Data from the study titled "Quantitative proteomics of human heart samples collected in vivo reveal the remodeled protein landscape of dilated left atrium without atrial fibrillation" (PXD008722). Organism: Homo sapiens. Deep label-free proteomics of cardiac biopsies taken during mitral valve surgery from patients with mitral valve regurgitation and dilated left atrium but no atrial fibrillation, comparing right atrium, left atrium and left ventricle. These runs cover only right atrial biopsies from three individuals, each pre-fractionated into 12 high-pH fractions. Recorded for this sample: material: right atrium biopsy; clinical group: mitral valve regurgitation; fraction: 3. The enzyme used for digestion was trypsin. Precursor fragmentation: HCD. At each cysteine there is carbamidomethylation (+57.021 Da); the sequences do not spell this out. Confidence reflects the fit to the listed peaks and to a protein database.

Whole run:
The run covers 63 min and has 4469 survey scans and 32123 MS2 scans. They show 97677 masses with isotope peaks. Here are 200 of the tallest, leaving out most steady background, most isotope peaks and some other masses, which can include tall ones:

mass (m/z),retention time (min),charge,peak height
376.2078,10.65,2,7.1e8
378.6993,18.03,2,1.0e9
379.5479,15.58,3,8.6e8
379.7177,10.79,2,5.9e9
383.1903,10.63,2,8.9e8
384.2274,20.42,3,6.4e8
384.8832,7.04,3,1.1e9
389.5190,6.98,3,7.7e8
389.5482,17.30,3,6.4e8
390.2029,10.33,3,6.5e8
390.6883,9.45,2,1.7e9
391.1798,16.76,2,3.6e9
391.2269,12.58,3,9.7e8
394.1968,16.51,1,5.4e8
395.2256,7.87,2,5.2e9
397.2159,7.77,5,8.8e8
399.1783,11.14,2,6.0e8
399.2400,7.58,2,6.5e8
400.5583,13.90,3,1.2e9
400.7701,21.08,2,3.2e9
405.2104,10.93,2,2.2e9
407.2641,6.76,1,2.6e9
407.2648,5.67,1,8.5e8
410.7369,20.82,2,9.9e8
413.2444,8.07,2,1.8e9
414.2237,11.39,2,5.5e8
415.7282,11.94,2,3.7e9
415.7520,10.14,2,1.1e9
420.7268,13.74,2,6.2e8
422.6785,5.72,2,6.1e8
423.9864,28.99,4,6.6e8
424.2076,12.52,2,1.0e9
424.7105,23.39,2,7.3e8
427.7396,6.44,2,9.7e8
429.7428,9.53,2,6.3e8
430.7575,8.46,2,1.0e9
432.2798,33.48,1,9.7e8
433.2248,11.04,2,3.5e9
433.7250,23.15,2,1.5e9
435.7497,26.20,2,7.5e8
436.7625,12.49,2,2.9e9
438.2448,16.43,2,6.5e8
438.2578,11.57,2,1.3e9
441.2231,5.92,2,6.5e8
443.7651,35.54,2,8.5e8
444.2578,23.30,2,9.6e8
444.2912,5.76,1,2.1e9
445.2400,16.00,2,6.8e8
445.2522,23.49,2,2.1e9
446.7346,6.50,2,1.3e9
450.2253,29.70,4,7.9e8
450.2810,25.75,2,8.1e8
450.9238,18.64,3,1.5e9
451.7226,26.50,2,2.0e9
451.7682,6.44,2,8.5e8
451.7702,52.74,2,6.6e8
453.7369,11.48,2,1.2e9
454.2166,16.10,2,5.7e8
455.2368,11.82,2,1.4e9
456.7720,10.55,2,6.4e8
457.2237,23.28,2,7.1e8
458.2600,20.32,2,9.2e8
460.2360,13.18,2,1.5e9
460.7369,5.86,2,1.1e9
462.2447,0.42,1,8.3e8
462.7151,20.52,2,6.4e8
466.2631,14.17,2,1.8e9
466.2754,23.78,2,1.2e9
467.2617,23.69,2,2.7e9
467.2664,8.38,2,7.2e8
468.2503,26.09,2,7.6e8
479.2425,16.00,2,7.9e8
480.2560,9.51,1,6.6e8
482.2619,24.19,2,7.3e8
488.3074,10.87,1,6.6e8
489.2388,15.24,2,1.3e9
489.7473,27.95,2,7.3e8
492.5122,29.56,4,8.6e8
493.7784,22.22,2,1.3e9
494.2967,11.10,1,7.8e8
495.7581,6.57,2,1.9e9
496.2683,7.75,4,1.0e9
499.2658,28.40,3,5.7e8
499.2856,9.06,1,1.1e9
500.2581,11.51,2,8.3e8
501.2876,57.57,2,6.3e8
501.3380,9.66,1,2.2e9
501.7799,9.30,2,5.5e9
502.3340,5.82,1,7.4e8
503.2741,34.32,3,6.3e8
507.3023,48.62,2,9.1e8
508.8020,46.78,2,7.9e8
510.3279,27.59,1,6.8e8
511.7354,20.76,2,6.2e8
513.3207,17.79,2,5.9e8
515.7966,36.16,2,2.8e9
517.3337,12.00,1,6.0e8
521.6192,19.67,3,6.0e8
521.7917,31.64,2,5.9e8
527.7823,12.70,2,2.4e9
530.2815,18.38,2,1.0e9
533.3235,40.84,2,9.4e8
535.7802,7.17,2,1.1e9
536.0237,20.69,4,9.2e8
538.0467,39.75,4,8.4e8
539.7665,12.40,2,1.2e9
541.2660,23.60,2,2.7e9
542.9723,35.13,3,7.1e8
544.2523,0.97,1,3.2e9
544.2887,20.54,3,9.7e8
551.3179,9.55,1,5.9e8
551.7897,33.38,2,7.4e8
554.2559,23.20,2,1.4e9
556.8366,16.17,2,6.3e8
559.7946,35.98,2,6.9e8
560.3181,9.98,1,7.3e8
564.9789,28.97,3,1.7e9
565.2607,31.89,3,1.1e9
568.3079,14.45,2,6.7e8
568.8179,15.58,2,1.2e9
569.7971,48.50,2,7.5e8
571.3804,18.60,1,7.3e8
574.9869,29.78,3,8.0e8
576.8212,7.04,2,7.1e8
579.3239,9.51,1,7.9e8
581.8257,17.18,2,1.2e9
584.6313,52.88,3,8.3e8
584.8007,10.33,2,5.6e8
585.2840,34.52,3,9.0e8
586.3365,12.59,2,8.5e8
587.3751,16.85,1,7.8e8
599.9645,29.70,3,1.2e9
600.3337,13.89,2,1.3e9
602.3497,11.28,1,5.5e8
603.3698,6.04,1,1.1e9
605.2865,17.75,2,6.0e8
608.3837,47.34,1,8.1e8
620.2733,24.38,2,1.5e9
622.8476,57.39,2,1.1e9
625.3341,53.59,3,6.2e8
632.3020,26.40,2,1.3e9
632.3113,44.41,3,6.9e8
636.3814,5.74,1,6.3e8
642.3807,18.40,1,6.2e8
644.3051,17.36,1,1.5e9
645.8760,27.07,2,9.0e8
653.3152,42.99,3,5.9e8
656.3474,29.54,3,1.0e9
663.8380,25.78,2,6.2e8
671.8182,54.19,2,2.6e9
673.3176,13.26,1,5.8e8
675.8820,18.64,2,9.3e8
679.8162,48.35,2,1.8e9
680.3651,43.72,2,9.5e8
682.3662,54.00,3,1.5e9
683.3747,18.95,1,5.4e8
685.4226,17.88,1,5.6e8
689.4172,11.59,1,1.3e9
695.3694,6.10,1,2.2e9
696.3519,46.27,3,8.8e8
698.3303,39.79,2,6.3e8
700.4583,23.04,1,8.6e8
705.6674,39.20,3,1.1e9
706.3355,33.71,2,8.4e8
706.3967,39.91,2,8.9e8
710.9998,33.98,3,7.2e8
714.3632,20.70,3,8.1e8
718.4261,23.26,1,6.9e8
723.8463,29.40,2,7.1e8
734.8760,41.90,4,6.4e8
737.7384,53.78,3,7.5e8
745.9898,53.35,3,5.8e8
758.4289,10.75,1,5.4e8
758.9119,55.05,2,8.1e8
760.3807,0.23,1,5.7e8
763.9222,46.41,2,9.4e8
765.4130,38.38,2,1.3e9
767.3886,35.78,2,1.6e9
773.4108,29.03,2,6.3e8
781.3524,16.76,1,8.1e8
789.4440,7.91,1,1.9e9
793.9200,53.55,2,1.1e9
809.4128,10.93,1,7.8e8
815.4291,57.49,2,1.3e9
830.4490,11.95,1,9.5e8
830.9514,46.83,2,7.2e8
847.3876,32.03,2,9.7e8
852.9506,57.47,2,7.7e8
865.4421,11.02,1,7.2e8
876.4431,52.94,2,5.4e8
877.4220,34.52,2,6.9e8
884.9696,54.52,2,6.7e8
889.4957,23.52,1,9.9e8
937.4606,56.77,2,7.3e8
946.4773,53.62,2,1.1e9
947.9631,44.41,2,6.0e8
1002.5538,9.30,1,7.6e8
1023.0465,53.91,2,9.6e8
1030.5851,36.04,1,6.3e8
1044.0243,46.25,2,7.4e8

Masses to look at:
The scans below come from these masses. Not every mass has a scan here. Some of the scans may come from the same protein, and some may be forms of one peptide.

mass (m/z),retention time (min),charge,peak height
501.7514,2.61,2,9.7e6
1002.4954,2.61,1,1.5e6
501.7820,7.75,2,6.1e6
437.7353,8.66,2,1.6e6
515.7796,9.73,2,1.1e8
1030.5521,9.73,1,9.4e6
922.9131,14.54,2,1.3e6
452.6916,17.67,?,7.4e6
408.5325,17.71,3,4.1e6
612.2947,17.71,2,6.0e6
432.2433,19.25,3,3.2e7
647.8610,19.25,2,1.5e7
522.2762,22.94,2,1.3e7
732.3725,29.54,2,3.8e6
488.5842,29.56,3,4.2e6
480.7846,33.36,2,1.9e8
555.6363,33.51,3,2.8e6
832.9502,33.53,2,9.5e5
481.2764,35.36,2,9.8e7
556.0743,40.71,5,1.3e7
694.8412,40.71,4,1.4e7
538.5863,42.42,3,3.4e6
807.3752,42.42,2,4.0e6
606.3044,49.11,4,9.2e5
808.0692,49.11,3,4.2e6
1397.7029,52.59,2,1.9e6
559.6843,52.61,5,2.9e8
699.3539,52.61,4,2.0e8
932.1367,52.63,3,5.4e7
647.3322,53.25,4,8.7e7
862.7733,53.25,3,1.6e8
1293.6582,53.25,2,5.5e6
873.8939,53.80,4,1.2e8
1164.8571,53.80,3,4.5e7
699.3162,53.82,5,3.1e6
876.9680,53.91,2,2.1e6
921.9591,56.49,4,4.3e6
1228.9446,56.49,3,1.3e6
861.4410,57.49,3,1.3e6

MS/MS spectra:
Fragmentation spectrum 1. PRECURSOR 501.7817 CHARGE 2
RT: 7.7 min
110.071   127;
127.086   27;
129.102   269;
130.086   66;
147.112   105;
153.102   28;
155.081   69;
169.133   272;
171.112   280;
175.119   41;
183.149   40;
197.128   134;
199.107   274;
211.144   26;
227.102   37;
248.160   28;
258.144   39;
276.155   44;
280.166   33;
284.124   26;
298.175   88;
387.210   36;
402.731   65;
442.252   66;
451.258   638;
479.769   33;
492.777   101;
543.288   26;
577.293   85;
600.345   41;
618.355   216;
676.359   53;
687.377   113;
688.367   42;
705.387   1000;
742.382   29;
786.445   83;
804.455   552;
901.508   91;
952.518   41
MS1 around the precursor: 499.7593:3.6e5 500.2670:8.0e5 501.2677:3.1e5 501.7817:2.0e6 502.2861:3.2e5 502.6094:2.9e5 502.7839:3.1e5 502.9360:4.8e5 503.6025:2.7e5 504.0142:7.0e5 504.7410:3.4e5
Fragment assignments: 129.102: y1-18, 130.086: y1-17, 147.112: y1, 169.133: internal PV-28, 171.112: a2, 197.128: internal PV, 199.107: b2, 248.160: y2, 280.166: b3-18, 298.175: b3, 402.731: y7^2, 442.252: y8-18^2, 451.258: y8^2, 492.777: precursor-18^2, 600.345: y5-18, 618.355: y5, 687.377: y6-18, 688.367: y6-17, 705.387: y6, 786.445: y7-18, 804.455: y7, 901.508: y8
Candidate sequences:
#1 TPVSDRVTK, probability 99%

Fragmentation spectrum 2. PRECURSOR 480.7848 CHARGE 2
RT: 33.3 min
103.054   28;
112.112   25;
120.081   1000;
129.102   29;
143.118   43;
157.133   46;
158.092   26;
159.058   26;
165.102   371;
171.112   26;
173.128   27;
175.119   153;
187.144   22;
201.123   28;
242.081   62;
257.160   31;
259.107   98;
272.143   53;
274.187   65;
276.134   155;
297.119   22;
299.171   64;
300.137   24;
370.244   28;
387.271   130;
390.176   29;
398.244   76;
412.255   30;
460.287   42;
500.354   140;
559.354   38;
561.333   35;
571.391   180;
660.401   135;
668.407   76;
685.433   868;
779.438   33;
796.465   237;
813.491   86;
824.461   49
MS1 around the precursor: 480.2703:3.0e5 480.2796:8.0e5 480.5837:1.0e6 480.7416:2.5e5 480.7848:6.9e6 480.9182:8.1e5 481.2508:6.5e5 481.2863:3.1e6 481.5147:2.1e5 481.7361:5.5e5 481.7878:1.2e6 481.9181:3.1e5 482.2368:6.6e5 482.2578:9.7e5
Fragment assignments: 120.081: imm(F), 158.092: y1-17, 175.119: y1, 257.160: y2-17, 259.107: b2-17, 274.187: y2, 276.134: b2, 299.171: internal NAL, 370.244: y3-17, 387.271: y3, 390.176: b3, 412.255: internal NALL, 500.354: y4, 571.391: y5, 668.407: y6-17, 685.433: y6, 796.465: y7-17, 813.491: y7
Candidate sequences:
#1 FQNALLVR, probability 50%
#2 FQNALIVR, probability 50%

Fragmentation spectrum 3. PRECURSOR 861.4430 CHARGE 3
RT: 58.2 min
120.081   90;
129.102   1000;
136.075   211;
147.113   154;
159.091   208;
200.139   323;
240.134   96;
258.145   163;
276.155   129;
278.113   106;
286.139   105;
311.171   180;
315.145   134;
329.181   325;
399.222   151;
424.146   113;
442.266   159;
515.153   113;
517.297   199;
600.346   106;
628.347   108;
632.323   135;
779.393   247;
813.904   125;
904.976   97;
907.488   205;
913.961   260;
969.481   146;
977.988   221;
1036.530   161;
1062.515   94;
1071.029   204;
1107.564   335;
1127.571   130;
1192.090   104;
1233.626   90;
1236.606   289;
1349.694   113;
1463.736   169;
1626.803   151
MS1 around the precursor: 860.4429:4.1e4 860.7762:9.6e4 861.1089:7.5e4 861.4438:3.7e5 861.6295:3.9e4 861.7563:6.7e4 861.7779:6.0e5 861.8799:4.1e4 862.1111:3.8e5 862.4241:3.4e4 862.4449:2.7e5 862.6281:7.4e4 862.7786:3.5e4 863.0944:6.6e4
Fragment assignments: 120.081: imm(F), 129.102: y1-18, 136.075: imm(Y), 147.113: y1, 159.091: imm(W), 200.139: b2, 258.145: y2-18, 276.155: y2, 278.113: internal YN, 311.171: b3-18, 315.145: internal WQ, 329.181: b3, 442.266: b4, 517.297: y4, 600.346: a5, 628.347: b5, 632.323: y5, 779.393: y6, 813.904: y13^2, 907.488: y7, 913.961: y15^2, 969.481: y16-17^2, 977.988: y16^2, 1036.530: y8, 1062.515: y17-17^2, 1071.029: y17^2, 1107.564: y9, 1127.571: y18^2, 1192.090: y19^2, 1233.626: b10, 1236.606: y10, 1349.694: y11, 1463.736: y12, 1626.803: y13
Candidate sequences:
#1 AKELWQSIYNLEAEKFDLQEK, probability 99%

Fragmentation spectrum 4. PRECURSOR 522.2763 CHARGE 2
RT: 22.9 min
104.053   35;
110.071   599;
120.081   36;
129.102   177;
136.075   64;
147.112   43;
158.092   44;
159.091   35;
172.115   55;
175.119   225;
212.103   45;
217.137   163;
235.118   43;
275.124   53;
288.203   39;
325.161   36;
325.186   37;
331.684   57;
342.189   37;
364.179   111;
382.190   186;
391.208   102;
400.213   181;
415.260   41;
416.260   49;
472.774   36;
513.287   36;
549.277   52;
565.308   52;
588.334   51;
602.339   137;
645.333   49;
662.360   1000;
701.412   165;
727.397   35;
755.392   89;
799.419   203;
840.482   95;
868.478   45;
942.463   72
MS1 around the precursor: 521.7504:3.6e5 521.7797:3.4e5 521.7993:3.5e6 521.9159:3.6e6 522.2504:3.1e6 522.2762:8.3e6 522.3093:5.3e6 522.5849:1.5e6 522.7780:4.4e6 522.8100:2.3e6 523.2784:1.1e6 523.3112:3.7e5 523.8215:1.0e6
Fragment assignments: 104.053: imm(M), 110.071: imm(H), 136.075: imm(Y), 158.092: y1-17, 175.119: y1, 212.103: internal PN, 217.137: a2, 235.118: internal HP, 325.186: internal PNL, 331.684: y5^2, 364.179: b3-18, 382.190: b3, 400.213: y6^2, 565.308: y4, 645.333: y5-17, 662.360: y5, 799.419: y6
Candidate sequences:
#1 MIHPNLYR, probability 98%
Probably mixed in: ANRVWGALR, 2+, precursor 521.80. Ions: 288.203: y2, 342.189: b3, 416.260: y4, 602.339: y5, 701.412: y6, 755.392: b7, 868.478: b8

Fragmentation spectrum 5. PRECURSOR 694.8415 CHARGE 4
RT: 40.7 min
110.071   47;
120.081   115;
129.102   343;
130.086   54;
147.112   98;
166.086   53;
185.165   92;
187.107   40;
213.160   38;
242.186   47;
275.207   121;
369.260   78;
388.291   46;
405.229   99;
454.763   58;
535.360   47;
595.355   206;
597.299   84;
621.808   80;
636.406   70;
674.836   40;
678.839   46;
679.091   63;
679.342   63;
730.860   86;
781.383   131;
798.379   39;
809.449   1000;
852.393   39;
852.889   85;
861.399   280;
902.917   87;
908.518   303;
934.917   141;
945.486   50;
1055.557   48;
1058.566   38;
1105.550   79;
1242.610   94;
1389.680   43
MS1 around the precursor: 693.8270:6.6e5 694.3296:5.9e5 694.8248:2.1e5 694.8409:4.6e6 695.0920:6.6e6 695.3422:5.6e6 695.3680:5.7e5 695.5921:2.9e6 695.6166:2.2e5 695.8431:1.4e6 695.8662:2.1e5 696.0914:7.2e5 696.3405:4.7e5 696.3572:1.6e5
Fragment assignments: 110.071: imm(H), 120.081: imm(F), 129.102: y1-18, 130.086: y1-17, 147.112: y1, 185.165: a2, 213.160: b2, 242.186: internal LK, 275.207: y2, 369.260: b3, 388.291: y3, 405.229: b7^2, 454.763: b8^2, 535.360: y4, 595.355: b5, 621.808: y10^2, 636.406: y5, 678.839: precursor-64^4, 679.091: precursor-64^4+i, 679.342: precursor-64^4+2i, 730.860: y12^2, 781.383: y13^2, 809.449: b7, 852.393: y14-18^2, 852.889: y14-17^2, 861.399: y14^2, 902.917: y15-64^2, 908.518: b8, 934.917: y15^2, 1055.557: b9, 1105.550: y9, 1242.610: y10, 1389.680: y11
Candidate sequences:
#1 LVRPEVDVM(ox)CTAFHD(-h2o)NEETFLKK, probability 65%
#2 LVRPEVDVM(ox)CTAFHDNE(-h2o)ETFLKK, probability 10%
#3 LVRPEVDVM(ox)CTAFHDNEE(-h2o)TFLKK, probability 10%
#4 another sequence or form, probability 15%

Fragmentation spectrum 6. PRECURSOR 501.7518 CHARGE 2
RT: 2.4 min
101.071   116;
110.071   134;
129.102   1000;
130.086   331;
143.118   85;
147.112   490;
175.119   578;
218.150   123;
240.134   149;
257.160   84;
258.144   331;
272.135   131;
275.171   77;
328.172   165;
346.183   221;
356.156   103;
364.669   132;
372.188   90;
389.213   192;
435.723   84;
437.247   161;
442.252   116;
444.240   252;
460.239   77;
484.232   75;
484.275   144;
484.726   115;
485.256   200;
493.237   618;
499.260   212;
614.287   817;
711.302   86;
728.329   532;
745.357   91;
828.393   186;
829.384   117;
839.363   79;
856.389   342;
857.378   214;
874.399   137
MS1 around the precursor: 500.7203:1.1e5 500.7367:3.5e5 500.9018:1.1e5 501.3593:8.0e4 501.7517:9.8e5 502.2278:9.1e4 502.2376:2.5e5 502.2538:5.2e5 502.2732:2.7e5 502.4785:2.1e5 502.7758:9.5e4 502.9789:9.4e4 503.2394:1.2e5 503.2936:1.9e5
Fragment assignments: 101.071: imm(Q), 129.102: y1-18, 130.086: y1-17, 147.112: y1, 257.160: y2-18, 258.144: y2-17, 272.135: b2, 275.171: y2, 356.156: b6-17^2, 364.669: b6^2, 372.188: y3-17, 389.213: y3, 435.723: y7-17^2, 444.240: y7^2, 493.237: precursor-17^2, 499.260: b4, 614.287: b5, 711.302: b6-17, 728.329: b6, 828.393: a7, 839.363: b7-17, 856.389: b7
Candidate sequences:
#1 N(deam)RINDNQK, probability 98%

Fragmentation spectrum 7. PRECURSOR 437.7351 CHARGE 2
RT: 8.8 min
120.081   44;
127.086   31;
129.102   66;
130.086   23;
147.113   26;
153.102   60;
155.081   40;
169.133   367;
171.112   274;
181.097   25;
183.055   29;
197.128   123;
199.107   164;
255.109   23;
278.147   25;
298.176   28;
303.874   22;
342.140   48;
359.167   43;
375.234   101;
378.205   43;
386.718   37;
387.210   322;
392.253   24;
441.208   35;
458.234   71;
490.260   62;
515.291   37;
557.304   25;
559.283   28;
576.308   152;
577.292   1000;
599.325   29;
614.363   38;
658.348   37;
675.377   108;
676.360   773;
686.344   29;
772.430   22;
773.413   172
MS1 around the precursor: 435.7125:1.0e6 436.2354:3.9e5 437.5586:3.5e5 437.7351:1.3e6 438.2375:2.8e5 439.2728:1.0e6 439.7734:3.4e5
Compared with scan 1, this peptide measures about 128.09 Da lighter. Recurring here: that scan's b2 and b3. Shifted by that mass, divided by the ion's charge: scan 1's y5 to 490.260 (y4 here), y6 to 577.292 (y5 here), y7 to 676.360 (y6 here), y8 to 773.413 (y7 here), y8^2 to 387.210 (y7^2 here).
Fragment assignments: 169.133: internal PV-28, 171.112: a2, 181.097: b2-18, 197.128: internal PV, 199.107: b2, 298.176: b3, 359.167: internal SDR, 375.234: y3, 378.205: b7^2, 387.210: y7^2, 458.234: internal VSDR, 490.260: y4, 559.283: y5-18, 577.292: y5, 658.348: y6-18, 676.360: y6, 773.413: y7
Candidate sequences:
#1 TPVSDRVT, probability 99%

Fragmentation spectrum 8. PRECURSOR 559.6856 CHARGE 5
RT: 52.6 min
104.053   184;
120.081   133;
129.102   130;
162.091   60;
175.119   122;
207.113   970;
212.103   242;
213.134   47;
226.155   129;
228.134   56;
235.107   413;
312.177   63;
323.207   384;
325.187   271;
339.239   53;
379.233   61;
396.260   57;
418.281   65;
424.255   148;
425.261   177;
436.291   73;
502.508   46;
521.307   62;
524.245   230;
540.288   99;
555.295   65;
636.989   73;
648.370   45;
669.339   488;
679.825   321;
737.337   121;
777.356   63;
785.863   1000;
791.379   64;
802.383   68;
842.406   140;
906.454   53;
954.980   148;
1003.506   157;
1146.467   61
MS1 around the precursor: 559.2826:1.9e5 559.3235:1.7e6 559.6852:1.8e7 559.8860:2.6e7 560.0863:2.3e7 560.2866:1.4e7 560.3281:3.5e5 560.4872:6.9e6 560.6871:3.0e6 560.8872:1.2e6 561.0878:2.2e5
Fragment assignments: 104.053: imm(M), 120.081: imm(F), 175.119: y1, 207.113: a2, 212.103: internal PN, 213.134: y3^2, 226.155: internal PK, 228.134: internal NL, 235.107: b2, 312.177: y2, 323.207: internal PPK, 325.187: internal PNL, 339.239: internal PKI, 424.255: internal PNLV, 425.261: y3, 436.291: internal PPKI, 521.307: internal PNLVP, 524.245: y13^3, 540.288: y4, 636.989: y16^3, 648.370: internal PPKIPD, 669.339: y17^3, 679.825: y11^2, 737.337: y12^2, 777.356: y13-17^2, 785.863: y13^2, 802.383: y6, 842.406: y14^2, 906.454: y15^2, 954.980: y16^2, 1003.506: y17^2
Candidate sequences:
#1 SFMPNLVPPKIPDGERVDFDDIHR, probability 99%

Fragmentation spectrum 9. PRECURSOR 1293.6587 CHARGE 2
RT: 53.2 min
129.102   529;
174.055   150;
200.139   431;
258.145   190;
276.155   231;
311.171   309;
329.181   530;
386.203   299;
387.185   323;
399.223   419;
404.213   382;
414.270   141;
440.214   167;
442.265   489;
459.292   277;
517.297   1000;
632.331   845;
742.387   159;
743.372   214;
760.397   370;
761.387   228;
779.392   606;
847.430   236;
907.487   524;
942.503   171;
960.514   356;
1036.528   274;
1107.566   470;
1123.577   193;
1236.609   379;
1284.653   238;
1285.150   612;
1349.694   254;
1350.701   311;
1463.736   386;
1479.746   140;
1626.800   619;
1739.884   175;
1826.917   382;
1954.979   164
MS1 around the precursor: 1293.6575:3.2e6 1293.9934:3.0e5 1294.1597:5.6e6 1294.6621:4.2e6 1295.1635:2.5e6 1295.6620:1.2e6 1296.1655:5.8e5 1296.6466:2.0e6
Compared with scan 3, the neutral mass is about 4.00 Da heavier. Shared peaks include scan 3's y6, y7, y8, y9, y10, y11, y12 and y13.
Fragment assignments: 129.102: y1-18, 200.139: b2, 258.145: y2-18, 276.155: y2, 311.171: b3-18, 329.181: b3, 386.203: y3-18, 387.185: y3-17, 404.213: y3, 414.270: a4, 442.265: b4, 517.297: y4, 742.387: b6-18, 743.372: b6-17, 760.397: b6, 761.387: y6-18, 779.392: y6, 847.430: b7, 907.487: y7, 942.503: b8-18, 960.514: b8, 1036.528: y8, 1107.566: y9, 1123.577: b9, 1236.609: y10, 1284.653: precursor-18^2, 1285.150: precursor-17^2, 1349.694: y11, 1350.701: b11, 1463.736: y12, 1479.746: b12, 1626.800: y13, 1739.884: y14, 1826.917: y15, 1954.979: b16
Candidate sequences:
#1 AKELW(kyn)QSIYNLEAEKFDLQEK, probability 90%

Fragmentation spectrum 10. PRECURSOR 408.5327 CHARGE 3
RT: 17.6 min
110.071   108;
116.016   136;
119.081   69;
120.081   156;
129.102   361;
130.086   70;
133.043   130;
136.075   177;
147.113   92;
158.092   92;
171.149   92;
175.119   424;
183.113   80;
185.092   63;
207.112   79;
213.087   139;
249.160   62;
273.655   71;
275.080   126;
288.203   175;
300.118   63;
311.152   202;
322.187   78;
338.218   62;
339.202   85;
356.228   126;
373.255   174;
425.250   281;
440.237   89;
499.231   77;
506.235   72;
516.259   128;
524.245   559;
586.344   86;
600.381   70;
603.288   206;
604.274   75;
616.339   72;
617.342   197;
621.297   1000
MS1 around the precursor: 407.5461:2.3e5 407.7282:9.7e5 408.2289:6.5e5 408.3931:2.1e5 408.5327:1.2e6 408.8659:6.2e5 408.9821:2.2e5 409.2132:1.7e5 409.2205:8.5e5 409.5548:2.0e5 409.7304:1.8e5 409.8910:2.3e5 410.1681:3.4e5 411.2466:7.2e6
Fragment assignments: 120.081: imm(F), 133.043: imm(C(cam)), 158.092: y1-17, 175.119: y1, 185.092: internal SP, 213.087: internal PD, 275.080: internal NC, 300.118: internal SPD, 311.152: y5^2, 322.187: y2, 338.218: b3-18, 339.202: b3-17, 356.228: b3, 499.231: b4-17, 506.235: y4-18, 516.259: b4, 524.245: y4, 603.288: b5, 604.274: y5-17, 621.297: y5
Candidate sequences:
#1 KLNCSPDSFR, probability 99%

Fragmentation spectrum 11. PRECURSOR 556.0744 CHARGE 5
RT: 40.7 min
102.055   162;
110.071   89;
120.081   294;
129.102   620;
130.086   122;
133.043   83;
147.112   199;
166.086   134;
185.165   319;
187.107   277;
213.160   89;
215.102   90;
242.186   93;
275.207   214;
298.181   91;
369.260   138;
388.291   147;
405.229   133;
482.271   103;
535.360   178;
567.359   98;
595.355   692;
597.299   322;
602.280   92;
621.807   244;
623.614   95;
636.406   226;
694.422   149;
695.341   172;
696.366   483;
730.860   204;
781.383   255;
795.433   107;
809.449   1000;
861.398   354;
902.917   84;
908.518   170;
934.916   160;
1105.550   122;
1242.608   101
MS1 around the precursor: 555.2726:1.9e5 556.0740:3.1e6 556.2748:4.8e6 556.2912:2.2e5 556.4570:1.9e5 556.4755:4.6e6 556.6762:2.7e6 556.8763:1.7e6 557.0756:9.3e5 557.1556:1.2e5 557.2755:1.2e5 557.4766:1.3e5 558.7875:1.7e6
Fragment assignments: 102.055: imm(E), 110.071: imm(H), 120.081: imm(F), 129.102: y1-18, 130.086: y1-17, 133.043: imm(C(cam)), 147.112: y1, 185.165: a2, 187.107: internal VD-28, 213.160: b2, 215.102: internal VD, 242.186: internal LK, 275.207: y2, 298.181: b5^2, 369.260: b3, 388.291: y3, 405.229: b7^2, 482.271: internal VRPE, 535.360: y4, 567.359: a5, 595.355: b5, 621.807: y10^2, 623.614: y15^3, 636.406: y5, 694.422: b6, 695.341: y11^2, 730.860: y12^2, 781.383: y13^2, 809.449: b7, 861.398: y14^2, 902.917: y15-64^2, 908.518: b8, 934.916: y15^2, 1105.550: y9, 1242.608: y10
Candidate sequences:
#1 LVRPEVDVM(ox)CTAFHD(-h2o)NEETFLKK, probability 65%
#2 LVRPEVDVM(ox)CTAFHDNEE(-h2o)TFLKK, probability 10%
#3 LVRPEVDVM(ox)CTAFHDNE(-h2o)ETFLKK, probability 10%
#4 another sequence or form, probability 15%

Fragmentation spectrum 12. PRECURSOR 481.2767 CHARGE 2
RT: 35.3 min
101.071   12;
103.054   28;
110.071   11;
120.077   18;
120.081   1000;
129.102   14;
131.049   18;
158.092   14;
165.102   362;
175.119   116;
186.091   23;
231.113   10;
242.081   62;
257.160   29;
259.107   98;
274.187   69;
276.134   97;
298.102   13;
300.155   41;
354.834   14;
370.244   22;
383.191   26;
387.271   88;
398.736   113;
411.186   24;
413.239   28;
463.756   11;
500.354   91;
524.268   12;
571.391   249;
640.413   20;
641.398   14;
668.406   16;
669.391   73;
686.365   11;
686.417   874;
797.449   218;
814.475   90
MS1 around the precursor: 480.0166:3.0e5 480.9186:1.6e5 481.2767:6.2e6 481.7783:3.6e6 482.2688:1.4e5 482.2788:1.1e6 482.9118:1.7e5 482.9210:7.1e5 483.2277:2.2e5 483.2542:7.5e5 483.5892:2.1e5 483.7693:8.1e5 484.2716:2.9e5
Fragment assignments: 101.071: imm(Q), 120.081: imm(F), 158.092: y1-17, 175.119: y1, 257.160: y2-17, 259.107: b2-17, 274.187: y2, 276.134: b2, 300.155: internal N(deam)AL, 370.244: y3-17, 387.271: y3, 413.239: internal N(deam)ALL, 500.354: y4, 571.391: y5, 669.391: y6-17, 686.417: y6, 797.449: y7-17, 814.475: y7
Candidate sequences:
#1 FQN(deam)ALLVR, probability 50%
#2 FQN(deam)ALIVR, probability 50%

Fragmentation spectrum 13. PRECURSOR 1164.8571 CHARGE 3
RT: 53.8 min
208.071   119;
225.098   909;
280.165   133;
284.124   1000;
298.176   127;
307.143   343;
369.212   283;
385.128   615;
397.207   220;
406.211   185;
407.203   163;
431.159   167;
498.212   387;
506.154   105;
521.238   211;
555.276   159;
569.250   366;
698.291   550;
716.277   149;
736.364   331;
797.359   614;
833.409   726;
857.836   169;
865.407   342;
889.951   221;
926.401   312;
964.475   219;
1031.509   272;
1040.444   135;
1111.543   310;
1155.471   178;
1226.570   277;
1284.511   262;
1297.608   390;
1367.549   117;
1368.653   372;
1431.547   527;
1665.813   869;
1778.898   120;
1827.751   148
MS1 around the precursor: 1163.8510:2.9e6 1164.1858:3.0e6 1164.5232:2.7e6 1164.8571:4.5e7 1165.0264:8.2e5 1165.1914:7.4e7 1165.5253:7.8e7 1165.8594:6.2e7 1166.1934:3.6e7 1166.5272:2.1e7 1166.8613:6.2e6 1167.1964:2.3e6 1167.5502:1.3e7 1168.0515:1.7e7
Fragment assignments: 225.098: b2, 280.165: internal LPS-18, 284.124: internal PAD, 298.176: internal LPS, 307.143: y2, 369.212: internal PSLA, 385.128: b3, 397.207: internal PADL, 406.211: y3, 431.159: internal M(ox)PAD, 498.212: b4, 506.154: internal NDEM(ox), 521.238: y4, 555.276: internal PSLAAD, 569.250: b5, 698.291: b6, 716.277: b12^2, 736.364: y6, 797.359: b7, 833.409: y15^2, 857.836: b15^2, 865.407: y7, 889.951: y16^2, 926.401: b8, 964.475: y8, 1031.509: y19^2, 1040.444: b9, 1111.543: y9, 1155.471: b10, 1226.570: y10, 1284.511: b11, 1297.608: y11, 1367.549: b12-64, 1368.653: y12, 1431.547: b12, 1665.813: y15, 1778.898: y16, 1827.751: b16
Candidate sequences:
#1 SHCIAEVENDEM(ox)PADLPSLAADFVESKDVCK, probability 99%

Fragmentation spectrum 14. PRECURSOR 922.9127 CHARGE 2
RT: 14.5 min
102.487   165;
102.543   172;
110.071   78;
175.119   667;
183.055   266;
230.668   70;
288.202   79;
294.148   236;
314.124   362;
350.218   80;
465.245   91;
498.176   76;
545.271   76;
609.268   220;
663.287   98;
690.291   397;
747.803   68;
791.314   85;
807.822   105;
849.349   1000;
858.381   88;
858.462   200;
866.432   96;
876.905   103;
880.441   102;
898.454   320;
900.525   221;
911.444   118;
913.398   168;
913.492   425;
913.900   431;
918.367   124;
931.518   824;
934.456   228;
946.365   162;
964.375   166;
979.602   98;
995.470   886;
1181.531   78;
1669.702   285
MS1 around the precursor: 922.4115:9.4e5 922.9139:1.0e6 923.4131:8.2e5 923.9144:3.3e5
Fragment assignments: 110.071: imm(H), 175.119: y1, 350.218: b3, 465.245: b4, 663.287: y5, 690.291: y11^2, 747.803: y12^2, 807.822: y13-17^2, 849.349: y7, 880.441: b7, 913.398: precursor-18^2, 913.900: precursor-17^2, 946.365: y8-18, 964.375: y8, 995.470: b8, 1181.531: b10, 1669.702: b14
Candidate sequences:
#1 VIHDVCRN(deam)GECVNDR at M+1, probability 70%
#2 another sequence or form, probability 30%

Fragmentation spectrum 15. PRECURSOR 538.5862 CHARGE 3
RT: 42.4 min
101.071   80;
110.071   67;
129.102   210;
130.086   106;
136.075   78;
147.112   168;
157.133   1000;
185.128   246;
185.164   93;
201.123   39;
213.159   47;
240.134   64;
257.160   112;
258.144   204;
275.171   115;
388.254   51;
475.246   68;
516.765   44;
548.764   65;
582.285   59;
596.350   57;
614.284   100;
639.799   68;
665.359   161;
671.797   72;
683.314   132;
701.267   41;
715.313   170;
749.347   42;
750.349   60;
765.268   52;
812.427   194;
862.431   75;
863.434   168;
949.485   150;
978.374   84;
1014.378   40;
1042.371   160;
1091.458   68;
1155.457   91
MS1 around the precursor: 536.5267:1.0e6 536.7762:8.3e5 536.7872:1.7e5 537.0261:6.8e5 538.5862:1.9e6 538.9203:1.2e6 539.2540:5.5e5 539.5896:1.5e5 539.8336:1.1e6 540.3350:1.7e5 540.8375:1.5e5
Fragment assignments: 101.071: imm(Q), 110.071: imm(H), 129.102: y1-18, 130.086: y1-17, 136.075: imm(Y), 147.112: y1, 157.133: a2, 185.128: b2, 201.123: internal LS, 257.160: y2-18, 258.144: y2-17, 275.171: y2, 388.254: y3, 475.246: y8^2, 516.765: y9-64^2, 548.764: y9^2, 582.285: y10-64^2, 614.284: y10^2, 639.799: y11-64^2, 665.359: y6, 671.797: y11^2, 683.314: y12-64^2, 715.313: y12^2, 812.427: y7, 949.485: y8
Candidate sequences:
#1 ALSN(deam)MM(ox)HFGGYIQK, probability 90%
#2 ALSN(deam)M(ox)MHFGGYIQK, probability 10%

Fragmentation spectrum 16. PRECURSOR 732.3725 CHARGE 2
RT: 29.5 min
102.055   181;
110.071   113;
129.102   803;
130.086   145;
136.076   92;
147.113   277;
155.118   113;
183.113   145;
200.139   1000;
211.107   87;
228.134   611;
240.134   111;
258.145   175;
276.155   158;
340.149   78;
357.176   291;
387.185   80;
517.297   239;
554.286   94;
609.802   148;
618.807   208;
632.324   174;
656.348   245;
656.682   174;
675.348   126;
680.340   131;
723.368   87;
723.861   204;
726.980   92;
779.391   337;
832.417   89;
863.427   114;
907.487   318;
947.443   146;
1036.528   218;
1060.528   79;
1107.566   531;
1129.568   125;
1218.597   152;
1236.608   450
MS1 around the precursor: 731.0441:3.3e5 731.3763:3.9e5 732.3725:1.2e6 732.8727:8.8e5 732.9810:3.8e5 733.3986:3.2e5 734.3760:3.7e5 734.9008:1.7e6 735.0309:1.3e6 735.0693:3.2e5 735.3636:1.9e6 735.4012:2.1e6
Compared with scan 3, this peptide measures about 1118.58 Da lighter. Shared peaks include scan 3's y2, y4, y5, y6, y7, y8, y9 and y10.
Fragment assignments: 102.055: imm(E), 129.102: y1-18, 130.086: y1-17, 147.113: y1, 200.139: a2, 211.107: b2-17, 228.134: b2, 258.145: y2-18, 276.155: y2, 340.149: b3-17, 357.176: b3, 387.185: y3-17, 517.297: y4, 554.286: y9^2, 609.802: y10-18^2, 618.807: y10^2, 632.324: y5, 675.348: y11^2, 723.368: precursor-18^2, 723.861: precursor-17^2, 779.391: y6, 832.417: b7, 907.487: y7, 947.443: b8, 1036.528: y8, 1060.528: b9, 1107.566: y9, 1218.597: y10-18, 1236.608: y10
Candidate sequences:
#1 NLEAEKFDLQEK, probability 99%

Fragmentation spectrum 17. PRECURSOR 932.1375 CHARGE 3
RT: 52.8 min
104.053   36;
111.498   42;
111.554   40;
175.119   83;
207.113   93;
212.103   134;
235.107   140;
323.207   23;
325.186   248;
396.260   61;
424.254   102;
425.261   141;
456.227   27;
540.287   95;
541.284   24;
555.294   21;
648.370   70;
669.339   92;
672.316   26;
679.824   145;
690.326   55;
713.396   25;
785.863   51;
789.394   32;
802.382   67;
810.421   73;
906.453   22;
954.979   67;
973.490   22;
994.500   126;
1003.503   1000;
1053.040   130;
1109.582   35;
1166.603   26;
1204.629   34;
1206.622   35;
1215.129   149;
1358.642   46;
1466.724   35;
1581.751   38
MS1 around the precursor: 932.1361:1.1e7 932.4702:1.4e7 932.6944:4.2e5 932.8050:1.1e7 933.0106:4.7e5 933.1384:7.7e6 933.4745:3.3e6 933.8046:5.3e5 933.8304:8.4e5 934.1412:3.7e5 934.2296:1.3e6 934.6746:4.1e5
Same neutral mass as scan 8, in a different charge state and at about the same time. The peaks in common include scan 8's y3, y4, y6, y11^2, y13^2, y15^2, y16^2 and y17^2.
Fragment assignments: 104.053: imm(M), 175.119: y1, 207.113: a2, 212.103: internal PN, 235.107: b2, 323.207: internal PPK, 325.186: internal PNL, 424.254: internal PNLV, 425.261: y3, 456.227: internal MPNL, 540.287: y4, 648.370: internal PPKIPD, 672.316: b6-18, 679.824: y11^2, 690.326: b6, 785.863: y13^2, 789.394: b7, 802.382: y6, 810.421: y21^3, 906.453: y15^2, 954.979: y16^2, 994.500: y17-18^2, 1003.503: y17^2, 1053.040: y18^2, 1109.582: y19^2, 1166.603: y20^2, 1206.622: y21-17^2, 1215.129: y21^2, 1358.642: y11
Candidate sequences:
#1 SFMPNLVPPKIPDGERVDFDDIHR, probability 99%

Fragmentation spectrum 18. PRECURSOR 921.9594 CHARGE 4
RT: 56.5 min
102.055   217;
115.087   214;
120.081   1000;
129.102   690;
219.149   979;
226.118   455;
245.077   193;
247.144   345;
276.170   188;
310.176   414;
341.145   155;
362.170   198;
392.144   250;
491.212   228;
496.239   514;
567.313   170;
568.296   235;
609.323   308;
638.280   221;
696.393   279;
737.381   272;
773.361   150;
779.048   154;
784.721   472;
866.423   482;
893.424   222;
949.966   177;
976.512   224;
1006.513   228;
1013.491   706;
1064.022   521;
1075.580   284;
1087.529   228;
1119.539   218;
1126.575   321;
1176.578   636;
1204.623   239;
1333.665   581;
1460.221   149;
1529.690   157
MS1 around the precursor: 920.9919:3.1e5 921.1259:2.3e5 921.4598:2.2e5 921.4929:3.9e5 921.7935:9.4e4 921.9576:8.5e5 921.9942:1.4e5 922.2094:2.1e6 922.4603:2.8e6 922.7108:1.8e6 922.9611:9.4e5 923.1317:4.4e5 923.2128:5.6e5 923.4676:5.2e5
Fragment assignments: 102.055: imm(E), 120.081: imm(F), 129.102: y1-18, 219.149: a2, 226.118: internal PQ, 245.077: internal DE, 247.144: b2, 276.170: internal FK, 310.176: y2, 341.145: internal PQN(deam), 362.170: b3, 392.144: internal FDE, 491.212: b4, 496.239: y4, 567.313: internal PQN(deam)LI, 568.296: internal PLVEE, 609.323: y5, 638.280: b5, 737.381: y6, 784.721: y19^3, 866.423: y7, 893.424: y14^2, 949.966: y15^2, 976.512: b8, 1006.513: y16^2, 1013.491: y8, 1064.022: y17^2, 1075.580: b9, 1119.539: y18-17^2, 1126.575: y9, 1176.578: y19^2, 1204.623: b10, 1333.665: b11, 1460.221: y24^2, 1529.690: y12
Candidate sequences:
#1 VFDEFKPLVEEPQN(deam)LIKQNCELFEQLGEYK, probability 95%

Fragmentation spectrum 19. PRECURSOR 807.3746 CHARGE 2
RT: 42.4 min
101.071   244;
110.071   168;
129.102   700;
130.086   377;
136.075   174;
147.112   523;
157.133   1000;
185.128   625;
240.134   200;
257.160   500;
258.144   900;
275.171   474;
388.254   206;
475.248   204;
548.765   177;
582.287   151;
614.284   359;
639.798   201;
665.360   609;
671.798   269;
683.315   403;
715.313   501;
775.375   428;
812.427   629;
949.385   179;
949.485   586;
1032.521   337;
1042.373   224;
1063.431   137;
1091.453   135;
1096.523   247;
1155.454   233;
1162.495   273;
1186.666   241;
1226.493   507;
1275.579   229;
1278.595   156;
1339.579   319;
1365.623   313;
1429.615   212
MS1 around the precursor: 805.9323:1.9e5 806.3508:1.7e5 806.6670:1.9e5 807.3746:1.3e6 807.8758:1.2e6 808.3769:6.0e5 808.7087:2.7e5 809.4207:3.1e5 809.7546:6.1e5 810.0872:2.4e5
Same neutral mass as scan 15, in a different charge state and at about the same time. Recurring here: that scan's y6, y7, y8, y8^2, y9^2, y10^2, y11^2 and y12^2.
Fragment assignments: 101.071: imm(Q), 110.071: imm(H), 129.102: y1-18, 130.086: y1-17, 136.075: imm(Y), 147.112: y1, 157.133: a2, 185.128: b2, 257.160: y2-18, 258.144: y2-17, 275.171: y2, 388.254: y3, 475.248: y8^2, 548.765: y9^2, 582.287: y10-64^2, 614.284: y10^2, 639.798: y11-64^2, 665.360: y6, 671.798: y11^2, 683.315: y12-64^2, 715.313: y12^2, 775.375: precursor-64^2, 812.427: y7, 949.385: b8, 949.485: y8, 1032.521: y9-64, 1063.431: b10, 1096.523: y9, 1162.495: b11-64, 1226.493: b11, 1275.579: b12-64, 1278.595: y11-64, 1339.579: b12, 1365.623: y12-64, 1429.615: y12
Candidate sequences:
#1 ALSN(deam)MM(ox)HFGGYIQK, probability 98%

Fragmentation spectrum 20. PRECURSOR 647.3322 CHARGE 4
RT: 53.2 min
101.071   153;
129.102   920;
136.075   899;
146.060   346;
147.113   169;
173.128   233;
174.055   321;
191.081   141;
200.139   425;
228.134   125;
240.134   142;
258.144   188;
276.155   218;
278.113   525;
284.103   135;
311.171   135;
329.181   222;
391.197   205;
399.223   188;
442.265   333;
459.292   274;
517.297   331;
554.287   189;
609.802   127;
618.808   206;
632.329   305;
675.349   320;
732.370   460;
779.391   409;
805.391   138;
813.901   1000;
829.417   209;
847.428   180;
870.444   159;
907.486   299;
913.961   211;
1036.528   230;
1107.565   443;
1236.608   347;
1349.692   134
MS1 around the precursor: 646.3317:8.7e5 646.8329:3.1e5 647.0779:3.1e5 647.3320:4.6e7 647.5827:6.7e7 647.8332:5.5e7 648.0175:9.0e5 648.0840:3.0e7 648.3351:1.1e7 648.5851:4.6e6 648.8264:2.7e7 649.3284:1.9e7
Same neutral mass as scan 9, in a different charge state and at about the same time. The peaks in common include scan 9's y2, y4, y6, y7, y8, y9, y10 and y11.
Fragment assignments: 101.071: imm(Q), 129.102: y1-18, 136.075: imm(Y), 147.113: y1, 200.139: b2, 228.134: internal NL, 258.144: y2-18, 276.155: y2, 278.113: internal YN, 311.171: b3-18, 329.181: b3, 391.197: internal IYN, 442.265: b4, 517.297: y4, 554.287: y9^2, 609.802: y10-18^2, 618.808: y10^2, 675.349: y11^2, 732.370: y12^2, 779.391: y6, 805.391: y13-17^2, 813.901: y13^2, 829.417: b7-18, 847.428: b7, 870.444: y14^2, 907.486: y7, 913.961: y15^2, 1036.528: y8, 1107.565: y9, 1236.608: y10, 1349.692: y11
Candidate sequences:
#1 AKELW(kyn)QSIYNLEAEKFDLQEK, probability 85%
#2 another sequence or form, probability 15%

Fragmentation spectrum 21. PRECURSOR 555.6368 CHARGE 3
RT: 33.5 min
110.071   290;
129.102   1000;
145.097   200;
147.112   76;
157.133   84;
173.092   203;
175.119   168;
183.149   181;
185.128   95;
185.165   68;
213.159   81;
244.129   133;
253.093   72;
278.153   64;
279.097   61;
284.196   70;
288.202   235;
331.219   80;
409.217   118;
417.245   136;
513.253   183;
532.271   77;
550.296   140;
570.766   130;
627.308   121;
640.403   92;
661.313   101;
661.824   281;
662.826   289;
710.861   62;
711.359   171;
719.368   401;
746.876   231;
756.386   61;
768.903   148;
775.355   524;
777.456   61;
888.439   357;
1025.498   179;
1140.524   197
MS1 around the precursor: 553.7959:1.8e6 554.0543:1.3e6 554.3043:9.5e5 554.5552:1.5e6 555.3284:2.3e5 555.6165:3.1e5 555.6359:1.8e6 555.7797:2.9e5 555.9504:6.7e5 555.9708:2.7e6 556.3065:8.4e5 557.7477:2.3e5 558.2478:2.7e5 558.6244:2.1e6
Fragment assignments: 110.071: imm(H), 157.133: internal LA-28, 175.119: y1, 185.128: internal LA, 185.165: internal VL-28, 213.159: internal VL, 253.093: internal DH, 284.196: internal VLA, 288.202: y2, 417.245: y3, 513.253: y8^2, 532.271: y4, 570.766: y9^2, 627.308: y10^2, 640.403: b6, 661.313: y5, 662.826: y11^2, 710.861: y12-17^2, 719.368: y12^2, 768.903: y13^2, 775.355: y6, 777.456: b7, 888.439: y7, 1025.498: y8, 1140.524: y9
Candidate sequences:
#1 KVLAIDHLNEDQ(deam)LR, probability 99%

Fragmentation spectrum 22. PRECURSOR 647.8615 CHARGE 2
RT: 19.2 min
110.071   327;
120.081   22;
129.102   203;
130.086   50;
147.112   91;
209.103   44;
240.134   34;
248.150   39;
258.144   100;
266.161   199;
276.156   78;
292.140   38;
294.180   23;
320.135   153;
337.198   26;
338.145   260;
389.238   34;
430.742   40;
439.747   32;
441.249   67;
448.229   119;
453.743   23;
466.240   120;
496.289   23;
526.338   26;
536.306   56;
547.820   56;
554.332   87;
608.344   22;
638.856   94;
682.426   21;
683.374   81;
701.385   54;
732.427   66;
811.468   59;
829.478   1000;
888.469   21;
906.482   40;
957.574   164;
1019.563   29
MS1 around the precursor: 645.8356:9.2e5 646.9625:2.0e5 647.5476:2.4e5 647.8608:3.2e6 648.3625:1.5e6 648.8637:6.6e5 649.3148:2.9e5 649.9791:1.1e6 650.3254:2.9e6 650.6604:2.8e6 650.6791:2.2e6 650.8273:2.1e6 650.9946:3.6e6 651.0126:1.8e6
Fragment assignments: 110.071: imm(H), 120.081: imm(F), 129.102: y1-18, 130.086: y1-17, 147.112: y1, 209.103: internal AH, 258.144: y2-18, 266.161: internal HK, 276.156: y2, 294.180: internal PPV, 320.135: b3-18, 337.198: internal AHK, 338.145: b3, 389.238: y3, 441.249: internal PPVF, 448.229: b4-18, 453.743: b8^2, 466.240: b4, 536.306: y4, 547.820: y9^2, 554.332: internal PPVFI, 638.856: precursor-18^2, 683.374: internal PPVFIE, 732.427: y6, 811.468: y7-18, 829.478: y7, 888.469: b8-18, 906.482: b8, 957.574: y8, 1019.563: b9
Candidate sequences:
#1 EAHKPPVFIEK, probability 99%

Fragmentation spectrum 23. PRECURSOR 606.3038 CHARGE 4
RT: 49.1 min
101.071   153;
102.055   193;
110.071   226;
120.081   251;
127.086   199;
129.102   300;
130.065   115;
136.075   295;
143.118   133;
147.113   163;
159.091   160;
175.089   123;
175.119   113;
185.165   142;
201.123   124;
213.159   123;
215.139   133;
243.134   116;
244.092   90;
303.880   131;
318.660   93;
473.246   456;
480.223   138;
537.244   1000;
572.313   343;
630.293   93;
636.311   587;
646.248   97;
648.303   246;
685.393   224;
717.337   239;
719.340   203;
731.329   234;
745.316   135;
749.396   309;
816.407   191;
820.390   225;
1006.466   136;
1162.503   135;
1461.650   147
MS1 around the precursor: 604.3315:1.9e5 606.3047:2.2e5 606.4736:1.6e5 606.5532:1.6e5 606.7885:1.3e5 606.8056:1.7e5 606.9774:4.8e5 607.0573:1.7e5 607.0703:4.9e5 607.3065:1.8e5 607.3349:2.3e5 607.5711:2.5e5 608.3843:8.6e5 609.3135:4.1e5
Fragment assignments: 101.071: imm(Q), 102.055: imm(E), 175.089: a2, 175.119: y1, 318.660: y6^2, 473.246: y5-64, 480.223: y4, 537.244: y5, 572.313: y6-64, 636.311: y6, 646.248: b6, 685.393: y7-64, 731.329: b14^2, 745.316: b7, 749.396: y7, 1162.503: b11, 1461.650: b14
Candidate sequences:
#1 AMQDAEVSKSDIGEVILVGGM(ox)TR, probability 90%

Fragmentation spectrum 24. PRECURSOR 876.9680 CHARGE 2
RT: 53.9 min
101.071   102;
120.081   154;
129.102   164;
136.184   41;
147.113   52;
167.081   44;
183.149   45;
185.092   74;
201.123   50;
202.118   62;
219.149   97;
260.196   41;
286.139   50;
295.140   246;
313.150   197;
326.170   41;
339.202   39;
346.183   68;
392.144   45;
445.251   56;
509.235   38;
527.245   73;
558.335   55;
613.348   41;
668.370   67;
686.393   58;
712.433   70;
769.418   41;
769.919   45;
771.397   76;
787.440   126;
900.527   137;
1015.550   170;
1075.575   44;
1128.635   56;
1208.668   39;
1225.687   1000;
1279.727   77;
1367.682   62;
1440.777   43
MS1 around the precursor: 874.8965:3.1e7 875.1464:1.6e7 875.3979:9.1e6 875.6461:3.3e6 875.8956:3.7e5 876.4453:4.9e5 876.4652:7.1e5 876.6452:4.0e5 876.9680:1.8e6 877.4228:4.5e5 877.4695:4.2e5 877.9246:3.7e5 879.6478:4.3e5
Fragment assignments: none made
Candidate sequences: unknown

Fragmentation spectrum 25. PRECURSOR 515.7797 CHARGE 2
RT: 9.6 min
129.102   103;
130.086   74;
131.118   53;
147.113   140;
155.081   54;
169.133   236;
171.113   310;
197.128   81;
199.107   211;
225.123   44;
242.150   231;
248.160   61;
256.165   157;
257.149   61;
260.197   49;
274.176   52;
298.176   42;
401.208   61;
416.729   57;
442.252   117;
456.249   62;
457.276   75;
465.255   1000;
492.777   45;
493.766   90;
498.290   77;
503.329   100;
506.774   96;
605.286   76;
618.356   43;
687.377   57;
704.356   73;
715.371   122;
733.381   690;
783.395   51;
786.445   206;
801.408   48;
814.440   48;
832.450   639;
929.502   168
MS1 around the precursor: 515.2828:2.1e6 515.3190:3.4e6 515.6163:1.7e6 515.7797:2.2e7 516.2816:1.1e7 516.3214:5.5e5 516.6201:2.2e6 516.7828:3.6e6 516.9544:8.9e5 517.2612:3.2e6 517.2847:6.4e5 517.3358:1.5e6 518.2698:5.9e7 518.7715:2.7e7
Relative to scan 1, the neutral mass is about 28.00 Da heavier. Recurring here: that scan's b2, b3, y1, y2 and y5. Moved by the same mass, divided by the ion's charge: scan 1's y6 to 733.381, y7 to 832.450, y7^2 to 416.729, y8 to 929.502, y8^2 to 465.255.
Fragment assignments: 129.102: y1-18, 130.086: y1-17, 147.113: y1, 169.133: internal PV-28, 171.113: a2, 197.128: internal PV, 199.107: b2, 248.160: y2, 298.176: b3, 416.729: y7^2, 456.249: y8-18^2, 465.255: y8^2, 503.329: y4, 506.774: precursor-18^2, 618.356: y5, 715.371: y6-18, 733.381: y6, 783.395: b7, 814.440: y7-18, 832.450: y7, 929.502: y8
Candidate sequences:
#1 TPVS(fo)DRVTK, probability 90%

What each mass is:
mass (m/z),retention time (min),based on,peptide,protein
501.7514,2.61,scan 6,N(deam)RINDNQK,TNNT2
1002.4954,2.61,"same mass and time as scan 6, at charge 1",N(deam)RINDNQK,TNNT2
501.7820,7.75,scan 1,TPVSDRVTK,ALB
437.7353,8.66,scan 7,TPVSDRVT,ALB
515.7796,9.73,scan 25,TPVS(fo)DRVTK,ALB
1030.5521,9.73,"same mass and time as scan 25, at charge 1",TPVS(fo)DRVTK,ALB
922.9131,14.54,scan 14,VIHDVCRN(deam)GECVNDR at M+1 (uncertain),"FBN1, if the peptide is right"
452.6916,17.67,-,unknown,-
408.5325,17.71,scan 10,KLNCSPDSFR,SEC24B
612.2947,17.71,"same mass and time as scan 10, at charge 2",KLNCSPDSFR,SEC24B
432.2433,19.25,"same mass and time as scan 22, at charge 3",EAHKPPVFIEK,PALLD
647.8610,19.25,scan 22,EAHKPPVFIEK,PALLD
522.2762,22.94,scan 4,MIHPNLYR,SEC24B
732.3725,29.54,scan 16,NLEAEKFDLQEK,TNNT2
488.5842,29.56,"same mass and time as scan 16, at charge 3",NLEAEKFDLQEK,TNNT2
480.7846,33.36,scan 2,FQNALLVR (I or L uncertain),ALB
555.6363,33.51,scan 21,KVLAIDHLNEDQ(deam)LR,TNNT2
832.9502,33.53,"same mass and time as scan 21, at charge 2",KVLAIDHLNEDQ(deam)LR,TNNT2
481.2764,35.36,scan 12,FQN(deam)ALLVR (I or L uncertain),ALB
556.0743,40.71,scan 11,LVRPEVDVM(ox)CTAFHD(-h2o)NEETFLKK (site uncertain),ALB
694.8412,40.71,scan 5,LVRPEVDVM(ox)CTAFHD(-h2o)NEETFLKK (site uncertain),ALB
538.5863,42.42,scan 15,ALSN(deam)MM(ox)HFGGYIQK (site uncertain),TNNT2
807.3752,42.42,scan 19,ALSN(deam)MM(ox)HFGGYIQK,TNNT2
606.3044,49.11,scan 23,AMQDAEVSKSDIGEVILVGGM(ox)TR,HSPA9
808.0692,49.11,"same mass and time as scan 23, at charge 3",AMQDAEVSKSDIGEVILVGGM(ox)TR,HSPA9
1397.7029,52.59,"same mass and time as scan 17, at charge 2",SFMPNLVPPKIPDGERVDFDDIHR,TNNT2
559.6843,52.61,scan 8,SFMPNLVPPKIPDGERVDFDDIHR,TNNT2
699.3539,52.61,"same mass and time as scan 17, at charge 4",SFMPNLVPPKIPDGERVDFDDIHR,TNNT2
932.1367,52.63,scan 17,SFMPNLVPPKIPDGERVDFDDIHR,TNNT2
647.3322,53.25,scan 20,AKELW(kyn)QSIYNLEAEKFDLQEK,TNNT2
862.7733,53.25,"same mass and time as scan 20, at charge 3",AKELW(kyn)QSIYNLEAEKFDLQEK,TNNT2
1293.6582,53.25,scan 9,AKELW(kyn)QSIYNLEAEKFDLQEK,TNNT2
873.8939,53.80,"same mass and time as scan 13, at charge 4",SHCIAEVENDEM(ox)PADLPSLAADFVESKDVCK,ALB
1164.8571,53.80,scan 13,SHCIAEVENDEM(ox)PADLPSLAADFVESKDVCK,ALB
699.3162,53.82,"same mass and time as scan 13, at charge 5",SHCIAEVENDEM(ox)PADLPSLAADFVESKDVCK,ALB
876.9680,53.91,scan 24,unknown,-
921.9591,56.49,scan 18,VFDEFKPLVEEPQN(deam)LIKQNCELFEQLGEYK,ALB
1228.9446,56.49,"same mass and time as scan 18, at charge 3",VFDEFKPLVEEPQN(deam)LIKQNCELFEQLGEYK,ALB
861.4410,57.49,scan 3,AKELWQSIYNLEAEKFDLQEK,TNNT2

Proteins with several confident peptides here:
- Scans 1, 2, 5, 7, 11, 12, 13, 18 and 25: 6 peptides of Albumin (ALB, P02768). These scans cover residues 139-161, 311-341, 397-434 and 491-499 of its 609 residues.
- Scans 3, 6, 8, 9, 15, 16, 17, 19, 20 and 21: 6 peptides of Troponin T, cardiac muscle (TNNT2, P45379). These scans cover residues 79-102, 187-200, 227-240, 243-263 and 276-283 of its 298 residues.
- Scans 4 and 10: 2 peptides of Protein transport protein Sec24B (SEC24B, O95487). These scans cover residues 552-561 and 1116-1123 of its 1268 residues.